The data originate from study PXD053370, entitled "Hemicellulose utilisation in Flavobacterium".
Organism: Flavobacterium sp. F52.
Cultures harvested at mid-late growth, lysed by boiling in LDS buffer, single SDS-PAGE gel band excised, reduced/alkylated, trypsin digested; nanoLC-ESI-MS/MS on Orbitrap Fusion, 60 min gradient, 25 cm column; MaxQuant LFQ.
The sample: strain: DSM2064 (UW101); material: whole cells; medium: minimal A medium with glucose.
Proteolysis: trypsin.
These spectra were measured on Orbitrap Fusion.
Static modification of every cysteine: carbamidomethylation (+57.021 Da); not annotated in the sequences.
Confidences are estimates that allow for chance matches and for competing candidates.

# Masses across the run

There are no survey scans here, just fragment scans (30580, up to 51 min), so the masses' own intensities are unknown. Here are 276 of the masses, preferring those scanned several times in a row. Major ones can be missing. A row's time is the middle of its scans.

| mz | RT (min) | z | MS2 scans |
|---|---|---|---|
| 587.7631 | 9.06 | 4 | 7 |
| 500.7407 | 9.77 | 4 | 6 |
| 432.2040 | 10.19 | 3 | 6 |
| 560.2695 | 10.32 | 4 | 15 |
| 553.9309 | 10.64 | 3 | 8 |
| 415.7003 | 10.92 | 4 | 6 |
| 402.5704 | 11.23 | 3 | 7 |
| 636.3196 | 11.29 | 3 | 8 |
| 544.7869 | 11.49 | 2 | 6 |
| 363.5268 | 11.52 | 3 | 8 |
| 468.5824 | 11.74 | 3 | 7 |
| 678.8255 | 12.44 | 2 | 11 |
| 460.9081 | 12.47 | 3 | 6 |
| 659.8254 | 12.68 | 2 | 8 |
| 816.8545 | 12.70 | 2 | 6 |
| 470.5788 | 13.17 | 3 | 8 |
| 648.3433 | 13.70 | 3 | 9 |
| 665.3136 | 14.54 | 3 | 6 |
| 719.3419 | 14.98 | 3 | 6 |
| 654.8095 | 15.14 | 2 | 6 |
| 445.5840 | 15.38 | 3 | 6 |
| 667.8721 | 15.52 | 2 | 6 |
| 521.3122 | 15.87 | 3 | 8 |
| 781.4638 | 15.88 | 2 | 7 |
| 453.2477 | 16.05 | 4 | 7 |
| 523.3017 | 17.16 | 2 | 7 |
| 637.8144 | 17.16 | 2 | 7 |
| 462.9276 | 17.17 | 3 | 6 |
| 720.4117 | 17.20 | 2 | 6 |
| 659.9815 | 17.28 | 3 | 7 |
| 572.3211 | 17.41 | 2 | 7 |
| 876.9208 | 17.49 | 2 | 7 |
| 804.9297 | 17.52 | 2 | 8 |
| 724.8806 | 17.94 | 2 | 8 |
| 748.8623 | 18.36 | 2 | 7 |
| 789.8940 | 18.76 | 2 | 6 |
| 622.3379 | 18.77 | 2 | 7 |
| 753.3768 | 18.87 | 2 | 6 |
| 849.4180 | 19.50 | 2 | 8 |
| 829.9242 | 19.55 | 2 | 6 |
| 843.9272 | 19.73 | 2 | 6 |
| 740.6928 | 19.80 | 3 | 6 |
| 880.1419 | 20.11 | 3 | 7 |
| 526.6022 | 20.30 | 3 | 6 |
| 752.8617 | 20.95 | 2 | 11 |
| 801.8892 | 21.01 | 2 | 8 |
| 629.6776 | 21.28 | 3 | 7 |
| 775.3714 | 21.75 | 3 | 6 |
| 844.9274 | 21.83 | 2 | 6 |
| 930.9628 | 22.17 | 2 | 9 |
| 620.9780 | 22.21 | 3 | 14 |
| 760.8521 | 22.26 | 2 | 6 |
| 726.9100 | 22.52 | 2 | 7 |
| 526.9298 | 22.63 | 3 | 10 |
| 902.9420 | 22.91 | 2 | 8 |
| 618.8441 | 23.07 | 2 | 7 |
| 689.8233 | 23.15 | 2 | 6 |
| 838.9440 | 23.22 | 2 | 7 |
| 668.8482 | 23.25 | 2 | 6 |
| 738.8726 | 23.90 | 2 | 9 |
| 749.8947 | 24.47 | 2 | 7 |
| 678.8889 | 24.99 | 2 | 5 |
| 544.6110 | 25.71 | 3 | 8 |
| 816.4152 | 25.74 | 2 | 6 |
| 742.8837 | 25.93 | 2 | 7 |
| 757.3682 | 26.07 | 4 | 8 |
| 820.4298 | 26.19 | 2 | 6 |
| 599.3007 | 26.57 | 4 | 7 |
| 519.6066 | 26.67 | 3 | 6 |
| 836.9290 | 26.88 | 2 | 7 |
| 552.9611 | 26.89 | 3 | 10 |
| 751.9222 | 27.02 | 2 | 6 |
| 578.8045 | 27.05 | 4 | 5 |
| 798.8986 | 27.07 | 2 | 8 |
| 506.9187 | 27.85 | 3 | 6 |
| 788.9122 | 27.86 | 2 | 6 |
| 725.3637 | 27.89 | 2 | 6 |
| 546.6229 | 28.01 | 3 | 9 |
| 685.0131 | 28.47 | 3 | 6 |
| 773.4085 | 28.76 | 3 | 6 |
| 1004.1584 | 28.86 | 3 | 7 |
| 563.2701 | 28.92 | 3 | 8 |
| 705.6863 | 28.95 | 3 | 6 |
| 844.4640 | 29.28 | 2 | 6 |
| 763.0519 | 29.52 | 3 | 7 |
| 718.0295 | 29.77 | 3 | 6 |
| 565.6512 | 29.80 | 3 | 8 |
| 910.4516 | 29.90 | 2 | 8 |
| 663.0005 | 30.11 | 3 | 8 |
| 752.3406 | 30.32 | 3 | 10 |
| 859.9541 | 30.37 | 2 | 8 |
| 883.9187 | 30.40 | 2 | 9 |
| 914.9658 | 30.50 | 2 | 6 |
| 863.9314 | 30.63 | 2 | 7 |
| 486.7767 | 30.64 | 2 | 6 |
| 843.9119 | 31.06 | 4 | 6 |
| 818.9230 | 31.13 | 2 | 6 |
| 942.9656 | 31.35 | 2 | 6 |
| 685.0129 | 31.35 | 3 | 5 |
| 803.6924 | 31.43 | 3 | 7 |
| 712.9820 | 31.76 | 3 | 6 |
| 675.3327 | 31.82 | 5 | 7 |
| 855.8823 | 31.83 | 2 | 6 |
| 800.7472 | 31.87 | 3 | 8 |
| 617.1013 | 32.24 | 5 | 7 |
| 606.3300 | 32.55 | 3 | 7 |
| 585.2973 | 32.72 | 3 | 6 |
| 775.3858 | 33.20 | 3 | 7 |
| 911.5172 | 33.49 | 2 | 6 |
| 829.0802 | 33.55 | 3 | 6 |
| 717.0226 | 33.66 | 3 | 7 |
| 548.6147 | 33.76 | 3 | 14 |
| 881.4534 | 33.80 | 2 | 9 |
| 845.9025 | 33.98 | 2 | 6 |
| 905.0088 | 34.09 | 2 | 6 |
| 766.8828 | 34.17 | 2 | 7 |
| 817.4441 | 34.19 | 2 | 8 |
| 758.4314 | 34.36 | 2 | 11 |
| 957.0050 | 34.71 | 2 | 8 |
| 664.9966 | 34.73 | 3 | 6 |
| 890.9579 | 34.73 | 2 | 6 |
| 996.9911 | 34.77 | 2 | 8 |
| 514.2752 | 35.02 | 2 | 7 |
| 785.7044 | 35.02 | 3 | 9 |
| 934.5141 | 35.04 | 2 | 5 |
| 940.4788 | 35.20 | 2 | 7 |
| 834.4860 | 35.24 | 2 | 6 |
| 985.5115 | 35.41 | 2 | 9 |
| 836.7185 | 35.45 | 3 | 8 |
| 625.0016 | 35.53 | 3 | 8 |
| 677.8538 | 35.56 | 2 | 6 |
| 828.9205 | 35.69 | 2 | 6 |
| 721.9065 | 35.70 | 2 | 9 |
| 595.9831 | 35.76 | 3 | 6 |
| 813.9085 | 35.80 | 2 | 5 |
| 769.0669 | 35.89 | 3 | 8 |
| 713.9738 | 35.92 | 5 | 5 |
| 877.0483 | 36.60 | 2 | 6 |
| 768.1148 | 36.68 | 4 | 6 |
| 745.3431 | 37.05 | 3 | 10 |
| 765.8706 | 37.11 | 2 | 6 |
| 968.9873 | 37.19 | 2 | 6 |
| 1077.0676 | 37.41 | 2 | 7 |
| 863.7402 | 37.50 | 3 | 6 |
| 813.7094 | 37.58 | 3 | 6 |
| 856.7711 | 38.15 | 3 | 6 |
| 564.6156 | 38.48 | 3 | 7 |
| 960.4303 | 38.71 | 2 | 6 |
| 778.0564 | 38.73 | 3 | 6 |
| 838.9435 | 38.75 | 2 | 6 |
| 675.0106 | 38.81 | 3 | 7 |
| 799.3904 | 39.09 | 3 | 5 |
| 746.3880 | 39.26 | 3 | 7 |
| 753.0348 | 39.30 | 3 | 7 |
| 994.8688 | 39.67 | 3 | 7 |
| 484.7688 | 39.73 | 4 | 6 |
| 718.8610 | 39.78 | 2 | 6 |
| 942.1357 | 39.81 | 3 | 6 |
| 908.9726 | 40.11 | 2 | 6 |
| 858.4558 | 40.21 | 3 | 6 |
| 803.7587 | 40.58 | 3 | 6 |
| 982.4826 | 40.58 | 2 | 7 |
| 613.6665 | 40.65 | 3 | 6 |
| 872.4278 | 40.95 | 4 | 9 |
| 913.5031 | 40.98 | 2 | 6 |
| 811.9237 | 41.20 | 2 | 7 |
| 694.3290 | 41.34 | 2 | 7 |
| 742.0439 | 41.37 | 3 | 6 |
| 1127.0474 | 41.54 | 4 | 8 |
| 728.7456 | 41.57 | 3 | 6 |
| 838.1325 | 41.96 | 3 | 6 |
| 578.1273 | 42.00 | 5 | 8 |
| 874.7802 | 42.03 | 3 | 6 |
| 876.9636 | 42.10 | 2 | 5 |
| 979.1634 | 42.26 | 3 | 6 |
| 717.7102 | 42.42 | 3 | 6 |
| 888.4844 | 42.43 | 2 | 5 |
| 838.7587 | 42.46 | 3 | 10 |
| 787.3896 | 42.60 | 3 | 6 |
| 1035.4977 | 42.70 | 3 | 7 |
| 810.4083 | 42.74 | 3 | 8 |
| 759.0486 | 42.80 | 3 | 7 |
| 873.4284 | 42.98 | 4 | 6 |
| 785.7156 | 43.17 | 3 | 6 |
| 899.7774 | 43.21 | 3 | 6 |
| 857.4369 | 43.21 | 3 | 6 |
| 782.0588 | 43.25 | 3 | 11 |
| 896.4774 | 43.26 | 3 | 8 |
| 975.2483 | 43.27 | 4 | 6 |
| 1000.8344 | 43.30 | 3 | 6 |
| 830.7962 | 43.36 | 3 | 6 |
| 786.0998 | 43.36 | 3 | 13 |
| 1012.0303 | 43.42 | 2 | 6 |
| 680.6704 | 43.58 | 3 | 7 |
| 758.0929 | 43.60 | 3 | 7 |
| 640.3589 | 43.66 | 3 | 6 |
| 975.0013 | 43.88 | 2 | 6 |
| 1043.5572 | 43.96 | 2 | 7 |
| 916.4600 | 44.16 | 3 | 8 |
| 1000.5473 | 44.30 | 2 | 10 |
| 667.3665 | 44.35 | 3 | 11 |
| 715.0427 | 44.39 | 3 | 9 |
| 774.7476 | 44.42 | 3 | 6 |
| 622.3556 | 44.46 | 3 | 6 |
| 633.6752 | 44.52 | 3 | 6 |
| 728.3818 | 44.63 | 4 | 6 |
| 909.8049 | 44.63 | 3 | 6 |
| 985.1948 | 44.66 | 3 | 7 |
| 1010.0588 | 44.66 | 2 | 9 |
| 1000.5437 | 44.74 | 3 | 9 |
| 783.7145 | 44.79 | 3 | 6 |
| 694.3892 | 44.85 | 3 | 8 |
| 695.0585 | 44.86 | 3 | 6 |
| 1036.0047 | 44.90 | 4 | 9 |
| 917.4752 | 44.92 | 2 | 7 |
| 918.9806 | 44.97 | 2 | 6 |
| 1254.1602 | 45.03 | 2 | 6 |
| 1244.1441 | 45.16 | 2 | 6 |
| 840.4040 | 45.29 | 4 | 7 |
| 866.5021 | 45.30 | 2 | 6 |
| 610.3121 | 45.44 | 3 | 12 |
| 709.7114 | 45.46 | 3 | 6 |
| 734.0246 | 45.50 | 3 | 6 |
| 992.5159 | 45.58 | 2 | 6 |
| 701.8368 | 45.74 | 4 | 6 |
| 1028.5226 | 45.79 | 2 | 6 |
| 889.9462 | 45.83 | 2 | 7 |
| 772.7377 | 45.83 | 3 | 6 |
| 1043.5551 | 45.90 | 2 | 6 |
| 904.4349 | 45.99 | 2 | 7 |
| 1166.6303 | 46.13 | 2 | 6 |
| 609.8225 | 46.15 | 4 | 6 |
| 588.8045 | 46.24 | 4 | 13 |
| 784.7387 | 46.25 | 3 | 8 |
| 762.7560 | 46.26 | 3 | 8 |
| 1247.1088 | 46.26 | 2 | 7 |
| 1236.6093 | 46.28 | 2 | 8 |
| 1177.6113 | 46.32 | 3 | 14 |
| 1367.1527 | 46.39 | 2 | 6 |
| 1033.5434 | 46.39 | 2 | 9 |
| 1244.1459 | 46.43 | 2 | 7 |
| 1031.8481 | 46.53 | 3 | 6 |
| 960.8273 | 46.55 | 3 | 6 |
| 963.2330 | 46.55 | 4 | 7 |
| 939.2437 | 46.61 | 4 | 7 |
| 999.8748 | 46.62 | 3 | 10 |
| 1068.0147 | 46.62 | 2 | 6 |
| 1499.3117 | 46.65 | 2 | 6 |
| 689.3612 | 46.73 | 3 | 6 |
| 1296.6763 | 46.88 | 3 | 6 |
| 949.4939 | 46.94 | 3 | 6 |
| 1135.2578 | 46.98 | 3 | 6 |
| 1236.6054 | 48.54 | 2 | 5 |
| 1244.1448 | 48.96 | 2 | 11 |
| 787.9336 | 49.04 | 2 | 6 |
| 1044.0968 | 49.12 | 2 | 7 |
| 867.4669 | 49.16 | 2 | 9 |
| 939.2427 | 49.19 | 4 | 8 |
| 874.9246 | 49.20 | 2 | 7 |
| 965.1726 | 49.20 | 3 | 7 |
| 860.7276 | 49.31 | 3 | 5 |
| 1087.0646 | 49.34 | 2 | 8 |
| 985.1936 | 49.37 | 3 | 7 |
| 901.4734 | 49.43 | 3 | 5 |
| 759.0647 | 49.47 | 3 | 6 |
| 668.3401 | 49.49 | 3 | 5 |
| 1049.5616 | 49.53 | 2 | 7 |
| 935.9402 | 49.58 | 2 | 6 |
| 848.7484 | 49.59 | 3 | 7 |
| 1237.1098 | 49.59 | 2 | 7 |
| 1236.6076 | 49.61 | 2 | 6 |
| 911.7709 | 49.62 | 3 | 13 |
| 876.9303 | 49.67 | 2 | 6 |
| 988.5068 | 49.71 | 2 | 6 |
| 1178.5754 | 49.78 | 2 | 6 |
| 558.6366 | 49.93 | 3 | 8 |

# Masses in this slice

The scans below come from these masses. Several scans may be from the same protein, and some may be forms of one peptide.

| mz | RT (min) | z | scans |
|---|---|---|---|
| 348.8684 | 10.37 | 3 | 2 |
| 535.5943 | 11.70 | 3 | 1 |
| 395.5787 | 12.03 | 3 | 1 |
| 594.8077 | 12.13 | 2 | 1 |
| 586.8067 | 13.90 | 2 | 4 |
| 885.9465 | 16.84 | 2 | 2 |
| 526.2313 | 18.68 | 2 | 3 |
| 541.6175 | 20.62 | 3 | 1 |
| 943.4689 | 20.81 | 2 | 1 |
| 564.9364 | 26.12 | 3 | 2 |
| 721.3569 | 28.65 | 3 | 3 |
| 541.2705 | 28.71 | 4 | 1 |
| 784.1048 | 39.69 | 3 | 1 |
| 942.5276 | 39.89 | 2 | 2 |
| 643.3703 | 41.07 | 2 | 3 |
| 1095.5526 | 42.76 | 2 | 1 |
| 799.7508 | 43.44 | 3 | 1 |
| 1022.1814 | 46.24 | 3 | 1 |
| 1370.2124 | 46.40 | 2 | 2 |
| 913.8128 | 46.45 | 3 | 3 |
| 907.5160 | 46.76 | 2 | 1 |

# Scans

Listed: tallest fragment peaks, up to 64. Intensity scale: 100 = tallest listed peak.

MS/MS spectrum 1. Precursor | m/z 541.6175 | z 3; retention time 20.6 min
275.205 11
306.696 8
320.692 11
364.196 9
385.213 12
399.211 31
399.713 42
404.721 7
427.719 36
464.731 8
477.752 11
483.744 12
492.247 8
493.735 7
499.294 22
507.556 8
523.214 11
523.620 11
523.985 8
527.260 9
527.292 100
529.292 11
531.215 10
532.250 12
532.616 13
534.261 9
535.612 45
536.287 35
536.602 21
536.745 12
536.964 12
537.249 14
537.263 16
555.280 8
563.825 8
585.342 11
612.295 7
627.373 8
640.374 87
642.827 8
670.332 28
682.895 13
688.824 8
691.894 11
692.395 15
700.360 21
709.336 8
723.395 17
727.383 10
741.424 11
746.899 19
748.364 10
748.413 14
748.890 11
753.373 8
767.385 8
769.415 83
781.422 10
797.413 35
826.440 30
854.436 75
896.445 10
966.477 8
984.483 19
Proposed sequence: IRQELEGPDYFKK (0.90)
Protein: Phospholipid/glycerol acyltransferase domain-containing protein (SAMN02927916_0835, A0ABY0LAG7, Flavobacterium anhuiense)
Interpreted peaks:
mz,ion
275.205,y2
320.692,b5 2+
385.213,b6 2+
399.211,y6 2+
404.721,b7-H2O 2+
427.719,y7 2+
492.247,y8 2+
499.294,a4
523.214,int(PDYF)
527.292,b4
535.612,precursor-H2O 3+
585.342,y4
640.374,b5
700.360,y5
741.424,a6
769.415,b6
797.413,y6
826.440,b7
854.436,y7

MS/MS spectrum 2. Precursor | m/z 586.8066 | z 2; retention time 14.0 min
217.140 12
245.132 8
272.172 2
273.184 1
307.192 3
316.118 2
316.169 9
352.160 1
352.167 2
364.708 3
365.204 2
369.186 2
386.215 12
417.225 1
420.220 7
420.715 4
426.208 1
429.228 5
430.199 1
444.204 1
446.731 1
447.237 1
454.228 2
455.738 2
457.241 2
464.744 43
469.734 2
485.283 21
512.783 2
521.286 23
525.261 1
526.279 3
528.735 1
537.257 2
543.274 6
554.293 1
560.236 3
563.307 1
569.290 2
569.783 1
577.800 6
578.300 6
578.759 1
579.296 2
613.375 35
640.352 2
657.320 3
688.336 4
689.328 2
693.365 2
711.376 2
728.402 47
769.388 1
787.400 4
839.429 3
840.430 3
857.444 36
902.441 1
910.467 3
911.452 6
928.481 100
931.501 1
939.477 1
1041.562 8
Proposed sequence: MIAEDKVNPR (0.99)
Interpreted peaks:
mz,ion
217.140,a2
245.132,b2
272.172,y2
307.192,y5 2+
316.169,b3
364.708,y6 2+
369.186,y3-NH3
386.215,y3
420.220,y7-H2O 2+
420.715,y7-NH3 2+
429.228,y7 2+
444.204,int(AEDK)
455.738,y8-H2O 2+
457.241,int(DKVN)
464.744,y8 2+
485.283,y4
512.783,y9-NH3 2+
521.286,y9 2+
560.236,b5
577.800,precursor-H2O 2+
578.300,precursor-NH3 2+
613.375,y5
688.336,b6
711.376,y6-NH3
728.402,y6
769.388,b7-H2O
787.400,b7
839.429,y7-H2O
840.430,y7-NH3
857.444,y7
910.467,y8-H2O
911.452,y8-NH3
928.481,y8
1041.562,y9

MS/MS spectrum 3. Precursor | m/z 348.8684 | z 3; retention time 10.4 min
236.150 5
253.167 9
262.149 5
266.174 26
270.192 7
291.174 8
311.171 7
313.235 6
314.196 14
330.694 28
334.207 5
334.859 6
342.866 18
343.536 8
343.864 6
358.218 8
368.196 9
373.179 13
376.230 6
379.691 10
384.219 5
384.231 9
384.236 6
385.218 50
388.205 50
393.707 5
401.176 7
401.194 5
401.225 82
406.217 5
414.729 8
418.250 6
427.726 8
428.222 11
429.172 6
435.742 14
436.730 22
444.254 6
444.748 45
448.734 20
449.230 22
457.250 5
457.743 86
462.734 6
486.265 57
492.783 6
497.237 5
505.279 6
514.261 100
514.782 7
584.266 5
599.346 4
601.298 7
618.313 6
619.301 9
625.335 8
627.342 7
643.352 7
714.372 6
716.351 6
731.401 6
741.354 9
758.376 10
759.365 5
Proposed sequence: IRDEISRR (0.99)
Protein: UvrB/uvrC motif protein (BB050_01146, A0AAC9GIK7, Flavobacterium anhuiense)
Interpreted peaks:
mz,ion
253.167,b2-NH3
266.174,y4 2+
270.192,b2
311.171,y7 3+
314.196,y2-NH3
330.694,y5 2+
342.866,precursor-H2O 3+
368.196,b3-NH3
379.691,y6-NH3 2+
385.218,b3
388.205,y6 2+
401.176,int(RDE)
401.225,y3-NH3
418.250,y3
435.742,b7 2+
457.250,y7-H2O 2+
457.743,y7-NH3 2+
486.265,a4
497.237,b4-NH3
514.261,b4
599.346,a5
627.342,b5
643.352,y5-NH3
714.372,b6
758.376,y6-NH3

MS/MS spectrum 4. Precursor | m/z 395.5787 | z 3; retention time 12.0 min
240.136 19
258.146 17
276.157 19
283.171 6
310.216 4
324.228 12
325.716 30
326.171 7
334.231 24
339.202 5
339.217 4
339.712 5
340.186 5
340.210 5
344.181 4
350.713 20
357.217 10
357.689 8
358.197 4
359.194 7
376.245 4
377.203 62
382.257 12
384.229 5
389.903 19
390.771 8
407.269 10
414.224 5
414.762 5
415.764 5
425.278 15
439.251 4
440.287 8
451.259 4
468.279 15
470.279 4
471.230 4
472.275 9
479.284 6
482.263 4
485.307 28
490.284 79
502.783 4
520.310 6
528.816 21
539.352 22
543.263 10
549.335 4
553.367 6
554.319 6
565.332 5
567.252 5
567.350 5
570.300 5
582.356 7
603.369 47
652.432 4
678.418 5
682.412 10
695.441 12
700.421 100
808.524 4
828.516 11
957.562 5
Proposed sequence: KVEKPIITEK (0.99)
Interpreted peaks:
mz,ion
258.146,y2-H2O
276.157,y2
283.171,b5-NH3 2+
324.228,int(PII)
326.171,int(ITE-H2O)
339.202,b3-H2O
339.217,b6-H2O 2+
339.712,b6-NH3 2+
340.186,b3-NH3
344.181,int(ITE)
350.713,y6 2+
357.217,b3
359.194,y3-H2O
377.203,y3
389.903,precursor-NH3 3+
414.762,y7 2+
468.279,b4-NH3
470.279,y8-H2O 2+
472.275,y4-H2O
479.284,y8 2+
485.307,b4
490.284,y4
520.310,y9-NH3 2+
528.816,y9 2+
554.319,int(PIITE)
565.332,b5-NH3
582.356,b5
603.369,y5
678.418,b6-NH3
682.412,y6-H2O
695.441,b6
700.421,y6
808.524,b7
828.516,y7
957.562,y8

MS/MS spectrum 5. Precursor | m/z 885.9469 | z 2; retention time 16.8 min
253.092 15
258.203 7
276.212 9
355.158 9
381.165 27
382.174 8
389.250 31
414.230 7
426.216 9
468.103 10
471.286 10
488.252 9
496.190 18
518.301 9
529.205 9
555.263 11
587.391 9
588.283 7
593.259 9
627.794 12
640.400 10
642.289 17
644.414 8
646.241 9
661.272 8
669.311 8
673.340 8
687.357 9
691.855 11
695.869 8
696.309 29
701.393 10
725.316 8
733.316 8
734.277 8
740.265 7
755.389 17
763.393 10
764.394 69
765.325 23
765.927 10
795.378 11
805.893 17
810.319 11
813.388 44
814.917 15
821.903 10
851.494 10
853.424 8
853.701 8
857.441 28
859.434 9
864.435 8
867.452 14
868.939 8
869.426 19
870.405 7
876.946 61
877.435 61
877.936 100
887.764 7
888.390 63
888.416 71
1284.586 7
Proposed sequence: GWHDSISHTYVVNKK (0.70) / GWHDSLSHTYVVNKK (0.30)
Protein: RDD family protein (BB050_01120, A0AAC9GH98, Flavobacterium anhuiense)
Interpreted peaks (first sequence):
mz,ion
381.165,b3
389.250,y3
471.286,y4-NH3
496.190,b4
587.391,y5
642.289,b11 2+
687.357,y12-NH3 2+
695.869,y12 2+
696.309,b6
755.389,y13-H2O 2+
764.394,y13 2+
765.325,b7-H2O
851.494,y7
857.441,y14 2+
876.946,precursor-H2O 2+
877.435,precursor-NH3 2+
877.936,precursor-NH3 2+ M+1

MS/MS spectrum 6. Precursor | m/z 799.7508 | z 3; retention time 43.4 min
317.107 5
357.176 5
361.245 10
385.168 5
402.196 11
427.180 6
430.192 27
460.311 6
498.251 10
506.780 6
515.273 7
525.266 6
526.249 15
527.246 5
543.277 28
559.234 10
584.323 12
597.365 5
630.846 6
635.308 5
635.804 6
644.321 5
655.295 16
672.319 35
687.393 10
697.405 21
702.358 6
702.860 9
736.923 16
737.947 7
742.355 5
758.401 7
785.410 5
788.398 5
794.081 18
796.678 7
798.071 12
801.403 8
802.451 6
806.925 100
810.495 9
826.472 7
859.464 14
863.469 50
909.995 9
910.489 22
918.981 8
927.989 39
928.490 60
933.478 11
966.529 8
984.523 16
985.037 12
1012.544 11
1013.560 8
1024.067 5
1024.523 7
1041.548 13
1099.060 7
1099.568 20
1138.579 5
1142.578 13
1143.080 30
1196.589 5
Proposed sequence: ISDNLELPIENFWQTHVTLK (0.99)
Interpreted peaks:
mz,ion
317.107,int(SDN)
357.176,int(NLE)
361.245,y3
402.196,a4
430.192,b4
460.311,y4
506.780,y8 2+
525.266,b5-H2O
526.249,b5-NH3
543.277,b5
597.365,y5
644.321,a6
655.295,b6-NH3
672.319,b6
758.401,y12 2+
785.410,b7
794.081,precursor-NH3 3+
806.925,y13 2+
826.472,y7
863.469,y14 2+
918.981,y15-H2O 2+
927.989,y15 2+
928.490,y15 2+ M+1
984.523,y16 2+
1012.544,y8
1041.548,y17 2+
1099.060,y18 2+
1142.578,y19 2+
1143.080,y19 2+ M+1

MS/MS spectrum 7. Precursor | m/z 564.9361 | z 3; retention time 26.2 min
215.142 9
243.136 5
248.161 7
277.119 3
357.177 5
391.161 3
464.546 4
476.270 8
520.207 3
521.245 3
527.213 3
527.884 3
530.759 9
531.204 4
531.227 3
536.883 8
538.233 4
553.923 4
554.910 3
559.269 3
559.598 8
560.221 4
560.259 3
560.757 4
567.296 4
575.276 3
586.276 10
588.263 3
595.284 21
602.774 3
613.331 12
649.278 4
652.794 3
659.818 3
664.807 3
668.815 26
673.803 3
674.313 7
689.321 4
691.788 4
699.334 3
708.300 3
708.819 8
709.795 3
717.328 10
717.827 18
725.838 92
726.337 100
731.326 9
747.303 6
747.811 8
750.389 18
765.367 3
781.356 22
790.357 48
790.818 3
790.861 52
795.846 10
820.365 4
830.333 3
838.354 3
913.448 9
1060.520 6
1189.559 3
Proposed sequence: LENFEFYHHDITK (0.99)
Protein: UDP-glucuronate decarboxylase (BB050_01573, A0AAC9CZ72, Flavobacterium anhuiense)
Interpreted peaks:
mz,ion
215.142,a2
243.136,b2
248.161,y2
277.119,int(FE)
357.177,b3
391.161,int(ENF)
476.270,y4
530.759,y8 2+
559.269,precursor-NH3 3+
586.276,y9-H2O 2+
595.284,y9 2+
613.331,y5
659.818,y10-H2O 2+
668.815,y10 2+
717.328,y11-NH3 2+
717.827,y11-NH3 2+ M+1
725.838,y11 2+
726.337,y11 2+ M+1
750.389,y6
781.356,y12-H2O 2+
790.357,y12 2+
790.861,y12 2+ M+1
913.448,y7
1060.520,y8
1189.559,y9

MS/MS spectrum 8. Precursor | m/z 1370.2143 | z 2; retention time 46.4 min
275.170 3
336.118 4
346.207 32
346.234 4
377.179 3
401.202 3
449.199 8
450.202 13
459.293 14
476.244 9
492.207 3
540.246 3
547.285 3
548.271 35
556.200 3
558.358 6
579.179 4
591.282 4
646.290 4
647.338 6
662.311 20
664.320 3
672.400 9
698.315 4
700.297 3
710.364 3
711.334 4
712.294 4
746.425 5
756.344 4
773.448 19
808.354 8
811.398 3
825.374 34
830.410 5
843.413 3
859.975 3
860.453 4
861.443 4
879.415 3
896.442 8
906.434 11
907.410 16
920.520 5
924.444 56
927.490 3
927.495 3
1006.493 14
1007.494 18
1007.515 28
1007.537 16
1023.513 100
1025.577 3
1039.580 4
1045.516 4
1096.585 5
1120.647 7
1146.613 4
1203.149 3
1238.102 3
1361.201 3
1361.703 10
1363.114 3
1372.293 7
Proposed sequence: DYGLVNYVVPQEELLSFTNVIAQK (0.99)
Interpreted peaks:
mz,ion
275.170,y2
336.118,b3
346.207,y3
377.179,int(VNY)
449.199,b4
459.293,y4
548.271,b5
558.358,y5
662.311,b6
672.400,y6
773.448,y7
808.354,b7-NH3
825.374,b7
896.442,a8
906.434,b8-H2O
907.410,b8-NH3
920.520,y8
924.444,b8
1006.493,b9-NH3
1007.494,b9-NH3 M+1
1007.537,y9
1023.513,b9
1096.585,y19 2+
1120.647,y10
1361.201,precursor-H2O 2+
1361.703,precursor-NH3 2+

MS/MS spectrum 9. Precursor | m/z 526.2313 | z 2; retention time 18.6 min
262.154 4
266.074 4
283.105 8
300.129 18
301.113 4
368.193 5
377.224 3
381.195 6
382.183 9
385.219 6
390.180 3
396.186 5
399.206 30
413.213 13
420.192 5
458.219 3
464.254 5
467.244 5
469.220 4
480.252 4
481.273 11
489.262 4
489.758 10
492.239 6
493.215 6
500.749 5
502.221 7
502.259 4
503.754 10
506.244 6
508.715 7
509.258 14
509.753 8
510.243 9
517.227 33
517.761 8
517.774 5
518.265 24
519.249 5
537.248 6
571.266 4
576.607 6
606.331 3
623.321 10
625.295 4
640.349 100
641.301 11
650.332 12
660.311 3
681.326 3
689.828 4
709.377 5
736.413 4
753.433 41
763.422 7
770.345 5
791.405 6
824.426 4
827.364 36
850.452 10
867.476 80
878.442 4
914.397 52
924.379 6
Proposed sequence: HSGEGFFDR (0.99)
Interpreted peaks:
mz,ion
420.192,y3-NH3
517.227,precursor-H2O 2+
641.301,y5
770.345,y6
827.364,y7
914.397,y8

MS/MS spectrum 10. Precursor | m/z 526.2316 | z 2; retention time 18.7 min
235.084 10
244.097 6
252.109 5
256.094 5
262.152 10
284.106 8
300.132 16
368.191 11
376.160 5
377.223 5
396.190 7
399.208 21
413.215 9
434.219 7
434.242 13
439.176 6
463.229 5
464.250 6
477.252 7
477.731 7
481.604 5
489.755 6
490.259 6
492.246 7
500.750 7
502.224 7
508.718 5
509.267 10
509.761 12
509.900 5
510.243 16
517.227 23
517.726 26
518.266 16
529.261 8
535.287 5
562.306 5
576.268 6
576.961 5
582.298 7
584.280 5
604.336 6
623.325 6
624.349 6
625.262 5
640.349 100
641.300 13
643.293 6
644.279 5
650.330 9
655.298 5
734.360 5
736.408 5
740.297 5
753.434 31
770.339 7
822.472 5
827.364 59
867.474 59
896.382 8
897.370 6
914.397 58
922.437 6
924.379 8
Same precursor as scan 9 and at about the same time. Recurring here: scan 9's y5, y6, y7 and y8.
Proposed sequence: HSGEGFFDR (0.99)
Interpreted peaks:
mz,ion
439.176,b8 2+
517.227,precursor-H2O 2+
517.726,precursor-H2O 2+ M+1
584.280,y4
641.300,y5
770.339,y6
827.364,y7
896.382,y8-H2O
897.370,y8-NH3
914.397,y8

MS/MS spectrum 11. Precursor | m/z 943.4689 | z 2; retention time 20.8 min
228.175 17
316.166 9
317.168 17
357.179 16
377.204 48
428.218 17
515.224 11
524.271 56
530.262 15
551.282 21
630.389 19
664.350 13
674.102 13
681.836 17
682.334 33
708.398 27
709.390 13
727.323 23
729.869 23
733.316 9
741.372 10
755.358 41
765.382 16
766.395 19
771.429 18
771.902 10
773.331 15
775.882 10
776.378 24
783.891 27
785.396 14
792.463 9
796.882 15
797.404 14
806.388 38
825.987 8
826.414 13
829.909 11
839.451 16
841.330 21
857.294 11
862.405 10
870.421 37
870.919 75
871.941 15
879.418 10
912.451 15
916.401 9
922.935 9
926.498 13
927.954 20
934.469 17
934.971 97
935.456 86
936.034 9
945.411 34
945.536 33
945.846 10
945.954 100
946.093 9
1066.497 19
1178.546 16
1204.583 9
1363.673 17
Proposed sequence: NIEAVHRDQDLAFTEK (0.99)
Interpreted peaks:
mz,ion
357.179,b3
377.204,y3
428.218,b4
515.224,int(RDQD)
524.271,y4
664.350,b6
681.836,b12 2+
708.398,y6
729.869,y12 2+
765.382,y13 2+
796.882,b14-H2O 2+
806.388,y7-NH3
829.909,y14 2+
870.421,b15 2+
870.919,b15 2+ M+1
934.469,precursor-H2O 2+
934.971,precursor-NH3 2+
935.456,b8
1066.497,y9
1178.546,b10
1204.583,y10-H2O

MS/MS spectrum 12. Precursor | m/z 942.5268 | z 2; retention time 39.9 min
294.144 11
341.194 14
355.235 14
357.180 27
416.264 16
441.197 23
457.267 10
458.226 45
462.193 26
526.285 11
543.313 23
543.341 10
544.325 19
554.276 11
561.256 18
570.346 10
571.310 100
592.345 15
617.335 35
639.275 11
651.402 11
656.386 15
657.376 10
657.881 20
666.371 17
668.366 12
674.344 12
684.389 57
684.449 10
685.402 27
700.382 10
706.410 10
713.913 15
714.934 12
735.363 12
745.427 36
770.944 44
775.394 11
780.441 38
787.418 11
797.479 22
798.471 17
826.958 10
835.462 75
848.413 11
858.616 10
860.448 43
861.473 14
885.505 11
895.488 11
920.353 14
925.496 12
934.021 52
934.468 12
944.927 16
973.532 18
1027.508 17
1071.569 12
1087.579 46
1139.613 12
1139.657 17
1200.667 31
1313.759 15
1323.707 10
Proposed sequence: TIENILINLDKSNAAVR (0.99)
Protein: Superoxide dismutase (NU08_0729, A0A444W2F7, Flavobacterium anhuiense)
Interpreted peaks:
mz,ion
416.264,y4
441.197,b4-NH3
458.226,b4
543.313,a5
554.276,b5-NH3
571.310,b5
617.335,y6
657.376,y12 2+
666.371,b6-H2O
684.389,b6
713.913,y13 2+
745.427,y7
770.944,y14 2+
780.441,b7-NH3
797.479,b7
826.958,y15-NH3 2+
835.462,y15 2+
860.448,y8
934.021,precursor-NH3 2+
973.532,y9
1087.579,y10
1139.613,b10
1200.667,y11
1313.759,y12

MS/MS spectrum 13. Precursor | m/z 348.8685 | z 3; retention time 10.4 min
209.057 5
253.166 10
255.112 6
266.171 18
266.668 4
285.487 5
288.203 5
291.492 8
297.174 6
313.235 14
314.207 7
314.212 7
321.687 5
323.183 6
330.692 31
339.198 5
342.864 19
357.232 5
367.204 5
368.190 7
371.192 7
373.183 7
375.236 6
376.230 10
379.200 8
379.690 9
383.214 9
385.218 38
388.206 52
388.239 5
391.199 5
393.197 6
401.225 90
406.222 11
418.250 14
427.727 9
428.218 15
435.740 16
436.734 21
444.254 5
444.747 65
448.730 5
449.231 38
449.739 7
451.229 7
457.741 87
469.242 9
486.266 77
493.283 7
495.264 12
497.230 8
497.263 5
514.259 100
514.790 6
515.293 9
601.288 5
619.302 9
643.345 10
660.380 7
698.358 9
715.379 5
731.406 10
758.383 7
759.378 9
The same precursor as scan 3 and at about the same time. The peaks in common include that scan's b3, b4, b7 2+, y3, y4 2+, y5 2+ and y6 2+.
Proposed sequence: IRDEISRR (0.99)
Protein: UvrB/uvrC motif protein (BB050_01146, A0AAC9GIK7, Flavobacterium anhuiense)
Interpreted peaks:
mz,ion
253.166,b2-NH3
266.171,y4 2+
321.687,y5-H2O 2+
330.692,y5 2+
342.864,precursor-H2O 3+
367.204,b3-H2O
368.190,b3-NH3
379.200,y6-H2O 2+
379.690,y6-NH3 2+
385.218,b3
388.206,y6 2+
401.225,y3-NH3
418.250,y3
435.740,b7 2+
457.741,y7-NH3 2+
486.266,a4
497.230,b4-NH3
514.259,b4
643.345,y5-NH3
660.380,y5
758.383,y6-NH3

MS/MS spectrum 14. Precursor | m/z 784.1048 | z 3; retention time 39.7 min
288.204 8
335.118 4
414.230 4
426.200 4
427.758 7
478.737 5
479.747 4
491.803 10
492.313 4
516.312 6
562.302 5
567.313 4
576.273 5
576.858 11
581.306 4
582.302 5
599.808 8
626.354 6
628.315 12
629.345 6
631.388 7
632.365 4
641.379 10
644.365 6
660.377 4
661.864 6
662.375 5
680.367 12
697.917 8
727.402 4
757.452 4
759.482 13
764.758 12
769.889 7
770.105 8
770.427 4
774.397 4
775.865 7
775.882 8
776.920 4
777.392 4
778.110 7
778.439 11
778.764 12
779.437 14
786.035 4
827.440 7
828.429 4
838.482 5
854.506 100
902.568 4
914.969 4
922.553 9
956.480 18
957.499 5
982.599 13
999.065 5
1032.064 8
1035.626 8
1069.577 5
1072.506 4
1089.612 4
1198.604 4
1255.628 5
Proposed sequence: RPTPEVFEIEGLKPIQVEIR (0.99)
Interpreted peaks:
mz,ion
288.204,y2
414.230,b7 2+
427.758,y7 2+
478.737,b8 2+
491.803,y8 2+
516.312,y4
567.313,int(PIQVE)
576.858,y10 2+
581.306,b5
599.808,b10 2+
626.354,y5-H2O
628.315,b11 2+
632.365,y11-H2O 2+
641.379,y11 2+
644.365,y5
680.367,b6
697.917,y12 2+
757.452,y6
778.110,precursor-H2O 3+
778.439,precursor-NH3 3+
827.440,b7
854.506,y7
956.480,b8
982.599,y8
1032.064,b18 2+
1069.577,b9
1198.604,b10
1255.628,b11
Likely co-fragmented peptide: DMASELYKPFVIR (2+), giving y5 631.388, y6 759.482, y7 922.553, y8 1035.626

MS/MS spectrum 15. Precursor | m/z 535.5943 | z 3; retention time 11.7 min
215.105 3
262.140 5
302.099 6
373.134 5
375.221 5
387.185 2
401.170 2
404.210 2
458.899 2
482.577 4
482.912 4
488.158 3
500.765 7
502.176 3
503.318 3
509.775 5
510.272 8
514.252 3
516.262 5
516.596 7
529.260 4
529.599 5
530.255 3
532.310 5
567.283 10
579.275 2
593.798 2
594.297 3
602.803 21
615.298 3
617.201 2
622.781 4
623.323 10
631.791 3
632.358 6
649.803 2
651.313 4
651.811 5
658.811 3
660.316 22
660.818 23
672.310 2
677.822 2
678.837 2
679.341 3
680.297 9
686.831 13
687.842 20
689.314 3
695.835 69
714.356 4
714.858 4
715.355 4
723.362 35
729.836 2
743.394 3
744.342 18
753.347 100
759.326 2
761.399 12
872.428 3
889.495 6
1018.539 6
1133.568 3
Proposed sequence: VDADADEKEEKLDK (0.99)
Interpreted peaks:
mz,ion
215.105,b2
262.140,y2
302.099,int(DAD)
373.134,int(DADA)
375.221,y3
387.185,int(EKE)
401.170,b4
500.765,y8-H2O 2+
503.318,y4
509.775,y8 2+
567.283,y9 2+
593.798,y10-H2O 2+
594.297,y10-NH3 2+
602.803,y10 2+
632.358,y5
651.313,y11-H2O 2+
651.811,y11-NH3 2+
660.316,y11 2+
660.818,y11 2+ M+1
672.310,b12 2+
686.831,y12-H2O 2+
695.835,y12 2+
729.836,b13 2+
743.394,y6-H2O
744.342,y13-H2O 2+
753.347,y13 2+
761.399,y6
889.495,y7
1018.539,y8
1133.568,y9

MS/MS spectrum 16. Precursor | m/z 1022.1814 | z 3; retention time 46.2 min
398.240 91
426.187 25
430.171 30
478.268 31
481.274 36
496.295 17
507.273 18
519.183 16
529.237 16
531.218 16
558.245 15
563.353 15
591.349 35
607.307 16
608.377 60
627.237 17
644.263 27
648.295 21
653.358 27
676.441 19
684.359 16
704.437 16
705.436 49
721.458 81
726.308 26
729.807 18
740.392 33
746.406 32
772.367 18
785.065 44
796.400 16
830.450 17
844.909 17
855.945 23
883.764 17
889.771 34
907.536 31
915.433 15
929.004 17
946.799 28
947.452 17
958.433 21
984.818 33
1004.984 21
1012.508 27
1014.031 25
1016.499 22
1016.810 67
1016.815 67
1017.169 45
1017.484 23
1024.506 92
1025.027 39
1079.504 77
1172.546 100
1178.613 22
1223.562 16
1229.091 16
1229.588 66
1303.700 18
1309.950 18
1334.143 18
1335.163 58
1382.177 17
Proposed sequence: none found

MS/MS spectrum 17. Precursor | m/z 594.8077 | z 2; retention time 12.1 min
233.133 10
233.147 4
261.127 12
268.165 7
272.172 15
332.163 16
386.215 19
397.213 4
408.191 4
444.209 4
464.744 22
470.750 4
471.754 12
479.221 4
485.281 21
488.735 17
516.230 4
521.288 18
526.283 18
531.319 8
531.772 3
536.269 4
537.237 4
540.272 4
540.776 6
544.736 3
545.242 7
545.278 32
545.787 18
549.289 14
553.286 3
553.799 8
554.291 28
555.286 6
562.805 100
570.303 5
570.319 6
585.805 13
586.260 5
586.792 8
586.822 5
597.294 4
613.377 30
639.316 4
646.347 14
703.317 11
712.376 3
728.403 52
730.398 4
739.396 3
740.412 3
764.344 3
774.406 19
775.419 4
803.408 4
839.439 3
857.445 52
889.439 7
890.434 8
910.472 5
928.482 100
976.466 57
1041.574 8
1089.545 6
Against scan 2, this peptide measures about 16.00 Da heavier. Shared peaks include that scan's y4, y5, y6, y7, y8, y8 2+, y9 and y9 2+. Moved by the same mass: scan 2's b2 to 261.127, b3 to 332.163.
Proposed sequence: M(+15.99)IAEDKVNPR (0.90)
Interpreted peaks:
mz,ion
233.133,a2
261.127,b2
268.165,b3-CH4SO
272.172,y2
332.163,b3
386.215,y3
444.209,int(AEDK)
464.744,y8 2+
485.281,y4
521.288,y9 2+
562.805,precursor-CH4SO 2+
585.805,precursor-H2O 2+
613.377,y5
728.403,y6
739.396,b7-CH4SO
839.439,y7-H2O
857.445,y7
910.472,y8-H2O
928.482,y8
1041.574,y9

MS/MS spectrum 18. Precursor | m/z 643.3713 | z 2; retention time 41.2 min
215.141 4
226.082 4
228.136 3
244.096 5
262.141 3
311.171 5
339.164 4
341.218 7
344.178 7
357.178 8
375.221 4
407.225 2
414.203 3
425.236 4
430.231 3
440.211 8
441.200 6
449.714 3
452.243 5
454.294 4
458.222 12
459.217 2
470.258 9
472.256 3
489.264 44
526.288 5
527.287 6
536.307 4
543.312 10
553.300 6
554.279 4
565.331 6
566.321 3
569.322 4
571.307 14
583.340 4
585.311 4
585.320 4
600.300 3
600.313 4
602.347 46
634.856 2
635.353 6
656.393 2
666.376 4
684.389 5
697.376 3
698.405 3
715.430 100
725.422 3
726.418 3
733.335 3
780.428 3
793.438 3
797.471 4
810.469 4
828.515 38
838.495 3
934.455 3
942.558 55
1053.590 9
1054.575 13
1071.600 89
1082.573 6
Compared with scan 12, the neutral mass is about 598.31 Da lighter. The peaks in common include scan 12's b4, b5, b6 and b7. Moved by the same mass, divided by the ion's charge: scan 12's y8 to 262.141 (y2 here), y9 to 375.221 (y3 here), y10 to 489.264 (y4 here), y11 to 602.347 (y5 here), y15 2+ to 536.307 (y9 2+ here).
Proposed sequence: TIENILINLDK (0.99)
Protein: Superoxide dismutase (NU08_0729, A0A444W2F7, Flavobacterium anhuiense)
Interpreted peaks:
mz,ion
262.141,y2
339.164,int(IEN-H2O)
341.218,int(NIL)
344.178,b3
357.178,int(IEN)
375.221,y3
440.211,b4-H2O
441.200,b4-NH3
458.222,b4
470.258,int(IENI)
489.264,y4
536.307,y9 2+
543.312,a5
553.300,b5-H2O
554.279,b5-NH3
571.307,b5
585.320,y5-NH3
602.347,y5
634.856,precursor-NH3 2+
656.393,a6
666.376,b6-H2O
684.389,b6
698.405,y6-NH3
715.430,y6
797.471,b7
828.515,y7
942.558,y8
1053.590,y9-H2O
1054.575,y9-NH3
1071.600,y9

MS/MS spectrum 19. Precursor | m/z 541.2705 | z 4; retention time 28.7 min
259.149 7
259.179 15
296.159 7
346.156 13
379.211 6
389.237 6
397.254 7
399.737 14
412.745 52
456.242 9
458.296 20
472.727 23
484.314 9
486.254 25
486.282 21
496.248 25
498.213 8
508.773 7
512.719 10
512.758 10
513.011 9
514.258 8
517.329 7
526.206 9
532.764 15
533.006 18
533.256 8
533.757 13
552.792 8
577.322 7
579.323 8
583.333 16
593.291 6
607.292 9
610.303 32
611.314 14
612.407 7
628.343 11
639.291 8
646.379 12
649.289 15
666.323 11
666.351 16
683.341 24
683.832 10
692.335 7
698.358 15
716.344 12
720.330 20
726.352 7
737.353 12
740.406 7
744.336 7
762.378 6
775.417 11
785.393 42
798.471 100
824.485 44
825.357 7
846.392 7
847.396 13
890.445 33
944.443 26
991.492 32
Proposed sequence: NPLREDAFDITDEEKIEK (0.99)
Interpreted peaks:
mz,ion
379.211,y6-H2O 2+
389.237,y3
496.248,y8 2+
512.758,y17 4+
513.011,y17 4+ M+1
514.258,int(LRED)
517.329,y4
552.792,y9 2+
610.303,y10 2+
611.314,int(PLRED)
646.379,y5
683.341,y17 3+
683.832,y11 2+
775.417,y6
890.445,y7
991.492,y8

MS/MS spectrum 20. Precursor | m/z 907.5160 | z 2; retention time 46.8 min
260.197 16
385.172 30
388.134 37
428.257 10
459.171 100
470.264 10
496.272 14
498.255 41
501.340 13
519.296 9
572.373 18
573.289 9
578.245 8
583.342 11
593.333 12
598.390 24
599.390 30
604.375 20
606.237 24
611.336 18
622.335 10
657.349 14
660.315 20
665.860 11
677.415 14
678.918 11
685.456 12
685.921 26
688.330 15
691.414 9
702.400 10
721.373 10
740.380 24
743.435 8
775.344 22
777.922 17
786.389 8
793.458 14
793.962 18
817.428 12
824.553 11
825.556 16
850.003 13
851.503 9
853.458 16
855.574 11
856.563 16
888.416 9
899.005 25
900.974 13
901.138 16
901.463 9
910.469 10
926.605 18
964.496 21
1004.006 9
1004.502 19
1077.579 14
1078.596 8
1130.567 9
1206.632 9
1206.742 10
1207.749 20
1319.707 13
Proposed sequence: DLTDKSDIAGILAQLLK (0.99)
Interpreted peaks:
mz,ion
260.197,y2
501.340,y4
572.373,y5
573.289,b5
657.349,b13 2+
660.315,b6
685.456,y6
721.373,b14 2+
775.344,b7
777.922,b15 2+
793.458,y15 2+
793.962,y15 2+ M+1
850.003,y16 2+
855.574,y8
888.416,b8
899.005,precursor-NH3 2+
926.605,y9

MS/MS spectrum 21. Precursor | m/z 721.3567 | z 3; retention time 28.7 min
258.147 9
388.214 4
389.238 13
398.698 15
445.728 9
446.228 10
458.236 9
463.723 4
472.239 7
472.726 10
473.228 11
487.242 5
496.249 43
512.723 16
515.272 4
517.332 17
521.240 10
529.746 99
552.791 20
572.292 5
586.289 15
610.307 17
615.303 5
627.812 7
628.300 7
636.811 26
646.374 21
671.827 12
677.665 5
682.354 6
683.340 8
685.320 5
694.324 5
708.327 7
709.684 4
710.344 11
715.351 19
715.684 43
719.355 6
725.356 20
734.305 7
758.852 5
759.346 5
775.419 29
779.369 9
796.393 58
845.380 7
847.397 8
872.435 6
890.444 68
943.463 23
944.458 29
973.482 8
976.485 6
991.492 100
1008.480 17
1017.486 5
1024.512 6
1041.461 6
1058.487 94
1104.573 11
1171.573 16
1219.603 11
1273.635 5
Same neutral mass as scan 19, at another charge and at about the same time. Recurring here: scan 19's y5, y6, y7, y8, y8 2+, y9 2+, y10 2+ and y17 3+.
Proposed sequence: NPLREDAFDITDEEKIEK (0.99)
Interpreted peaks:
mz,ion
258.147,y2-H2O
388.214,y6 2+
389.238,y3
398.698,b7 2+
445.728,y7 2+
446.228,y7 2+ M+1
463.723,b8-NH3 2+
472.239,b8 2+
487.242,y8-H2O 2+
496.249,y8 2+
517.332,y4
521.240,b9-NH3 2+
529.746,b9 2+
552.791,y9 2+
586.289,b10 2+
610.307,y10 2+
627.812,b11-H2O 2+
628.300,b11-NH3 2+
636.811,b11 2+
646.374,y5
682.354,int(PLREDA)
683.340,y17 3+
685.320,b12-H2O 2+
694.324,b12 2+
708.327,b6-NH3
710.344,y12-H2O 2+
715.351,precursor-H2O 3+
715.684,precursor-NH3 3+
719.355,y12 2+
725.356,b6
758.852,b13 2+
775.419,y6
779.369,b7-NH3
796.393,b7
872.435,y7-H2O
890.444,y7
943.463,b8
973.482,y8-H2O
991.492,y8
1008.480,b17 2+
1024.512,y17 2+
1041.461,b9-NH3
1058.487,b9
1104.573,y9
1171.573,b10
1219.603,y10

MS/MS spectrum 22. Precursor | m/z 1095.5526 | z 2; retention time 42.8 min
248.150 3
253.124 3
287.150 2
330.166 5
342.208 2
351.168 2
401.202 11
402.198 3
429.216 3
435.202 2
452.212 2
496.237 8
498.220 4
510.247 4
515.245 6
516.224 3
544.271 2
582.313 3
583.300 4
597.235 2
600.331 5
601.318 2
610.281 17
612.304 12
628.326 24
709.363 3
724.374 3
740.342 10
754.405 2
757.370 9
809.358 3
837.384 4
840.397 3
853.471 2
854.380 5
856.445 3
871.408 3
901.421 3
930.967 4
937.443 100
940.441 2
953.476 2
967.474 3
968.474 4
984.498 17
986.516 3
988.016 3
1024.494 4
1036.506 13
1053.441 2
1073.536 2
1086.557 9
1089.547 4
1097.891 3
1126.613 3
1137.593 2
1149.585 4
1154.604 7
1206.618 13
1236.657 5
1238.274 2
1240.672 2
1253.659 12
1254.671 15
Proposed sequence: SEIANLENLGLVPMVNEYGK (0.99)
Interpreted peaks:
mz,ion
330.166,b3
401.202,b4
496.237,y4
498.220,b5-NH3
515.245,b5
600.331,a6
610.281,y5
628.326,b6
709.363,y6
740.342,b7-NH3
757.370,b7
840.397,y7
854.380,b8-NH3
871.408,b8
930.967,y17 2+
937.443,y8
967.474,b9-NH3
968.474,b9-NH3 M+1
984.498,b9
1024.494,b10-NH3
1036.506,y9
1086.557,precursor-H2O 2+
1126.613,a11
1137.593,b11-NH3
1149.585,y10
1154.604,b11
1206.618,y11
1236.657,b12-NH3
1253.659,b12
1254.671,b12 M+1

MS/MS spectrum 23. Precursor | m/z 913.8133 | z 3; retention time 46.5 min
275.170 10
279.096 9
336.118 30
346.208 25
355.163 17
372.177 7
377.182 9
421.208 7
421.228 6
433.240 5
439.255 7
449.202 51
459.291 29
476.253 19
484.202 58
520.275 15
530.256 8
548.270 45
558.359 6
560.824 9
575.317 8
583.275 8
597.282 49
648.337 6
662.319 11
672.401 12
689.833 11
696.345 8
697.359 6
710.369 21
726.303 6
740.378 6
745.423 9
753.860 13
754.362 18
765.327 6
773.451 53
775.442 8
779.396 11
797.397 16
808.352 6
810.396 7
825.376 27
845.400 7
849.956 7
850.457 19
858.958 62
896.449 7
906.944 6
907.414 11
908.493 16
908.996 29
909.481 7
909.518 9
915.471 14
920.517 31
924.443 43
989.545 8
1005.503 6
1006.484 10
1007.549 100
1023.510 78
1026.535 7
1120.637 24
The same neutral mass as scan 8, at another charge and at about the same time. The peaks in common include that scan's y3, y4, y5, y6, y7, y8, y9 and y10.
Proposed sequence: DYGLVNYVVPQEELLSFTNVIAQK (0.99)
Interpreted peaks:
mz,ion
275.170,y2
279.096,b2
336.118,b3
346.208,y3
355.163,int(PQE)
372.177,int(EEL)
377.182,int(VNY)
421.208,a4
433.240,int(YGLV)
449.202,b4
459.291,y4
484.202,int(PQEE)
520.275,a5
530.256,b5-H2O
548.270,b5
558.359,y5
560.824,y10 2+
597.282,int(PQEEL)
662.319,b6
672.401,y6
710.369,int(PQEELL)
773.451,y7
808.352,b7-NH3
825.376,b7
849.956,y15-H2O 2+
858.958,y15 2+
896.449,a8
907.414,b8-NH3
908.493,y16 2+
908.996,y16 2+ M+1
920.517,y8
924.443,b8
989.545,y9-H2O
1005.503,b9-H2O
1006.484,b9-NH3
1007.549,y9
1023.510,b9
1120.637,y10

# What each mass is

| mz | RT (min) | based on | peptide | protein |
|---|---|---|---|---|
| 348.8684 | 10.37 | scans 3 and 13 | IRDEISRR | UvrB/uvrC motif protein (A0AAC9GIK7) |
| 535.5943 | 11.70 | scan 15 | VDADADEKEEKLDK | - |
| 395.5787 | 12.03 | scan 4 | KVEKPIITEK | - |
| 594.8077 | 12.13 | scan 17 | M(+15.99)IAEDKVNPR | - |
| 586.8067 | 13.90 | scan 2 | MIAEDKVNPR | - |
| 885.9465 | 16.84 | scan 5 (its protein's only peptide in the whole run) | GWHDSISHTYVVNKK (I or L uncertain) | RDD family protein (A0AAC9GH98) (rests on one peptide) |
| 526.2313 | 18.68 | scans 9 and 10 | HSGEGFFDR | - |
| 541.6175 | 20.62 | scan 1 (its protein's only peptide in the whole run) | IRQELEGPDYFKK | Phospholipid/glycerol acyltransferase domain-containing protein (A0ABY0LAG7) (rests on one peptide) |
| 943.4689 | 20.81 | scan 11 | NIEAVHRDQDLAFTEK | - |
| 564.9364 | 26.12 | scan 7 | LENFEFYHHDITK | UDP-glucuronate decarboxylase (A0AAC9CZ72) |
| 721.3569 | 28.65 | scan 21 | NPLREDAFDITDEEKIEK | - |
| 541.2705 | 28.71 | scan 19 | NPLREDAFDITDEEKIEK | - |
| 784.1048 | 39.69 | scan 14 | RPTPEVFEIEGLKPIQVEIR | - |
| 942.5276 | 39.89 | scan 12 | TIENILINLDKSNAAVR | Superoxide dismutase (A0A444W2F7) |
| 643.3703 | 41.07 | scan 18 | TIENILINLDK | Superoxide dismutase (A0A444W2F7) |
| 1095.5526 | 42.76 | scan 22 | SEIANLENLGLVPMVNEYGK | - |
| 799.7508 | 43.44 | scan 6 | ISDNLELPIENFWQTHVTLK | - |
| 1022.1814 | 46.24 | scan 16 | no label | - |
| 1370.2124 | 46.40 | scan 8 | DYGLVNYVVPQEELLSFTNVIAQK | - |
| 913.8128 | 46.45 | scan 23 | DYGLVNYVVPQEELLSFTNVIAQK | - |
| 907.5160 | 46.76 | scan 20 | DLTDKSDIAGILAQLLK | - |

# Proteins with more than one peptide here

- Scans 12 and 18: 2 peptides of Superoxide dismutase (NU08_0729, A0A444W2F7, Flavobacterium anhuiense). These scans cover residues 52-68 of its 203 residues.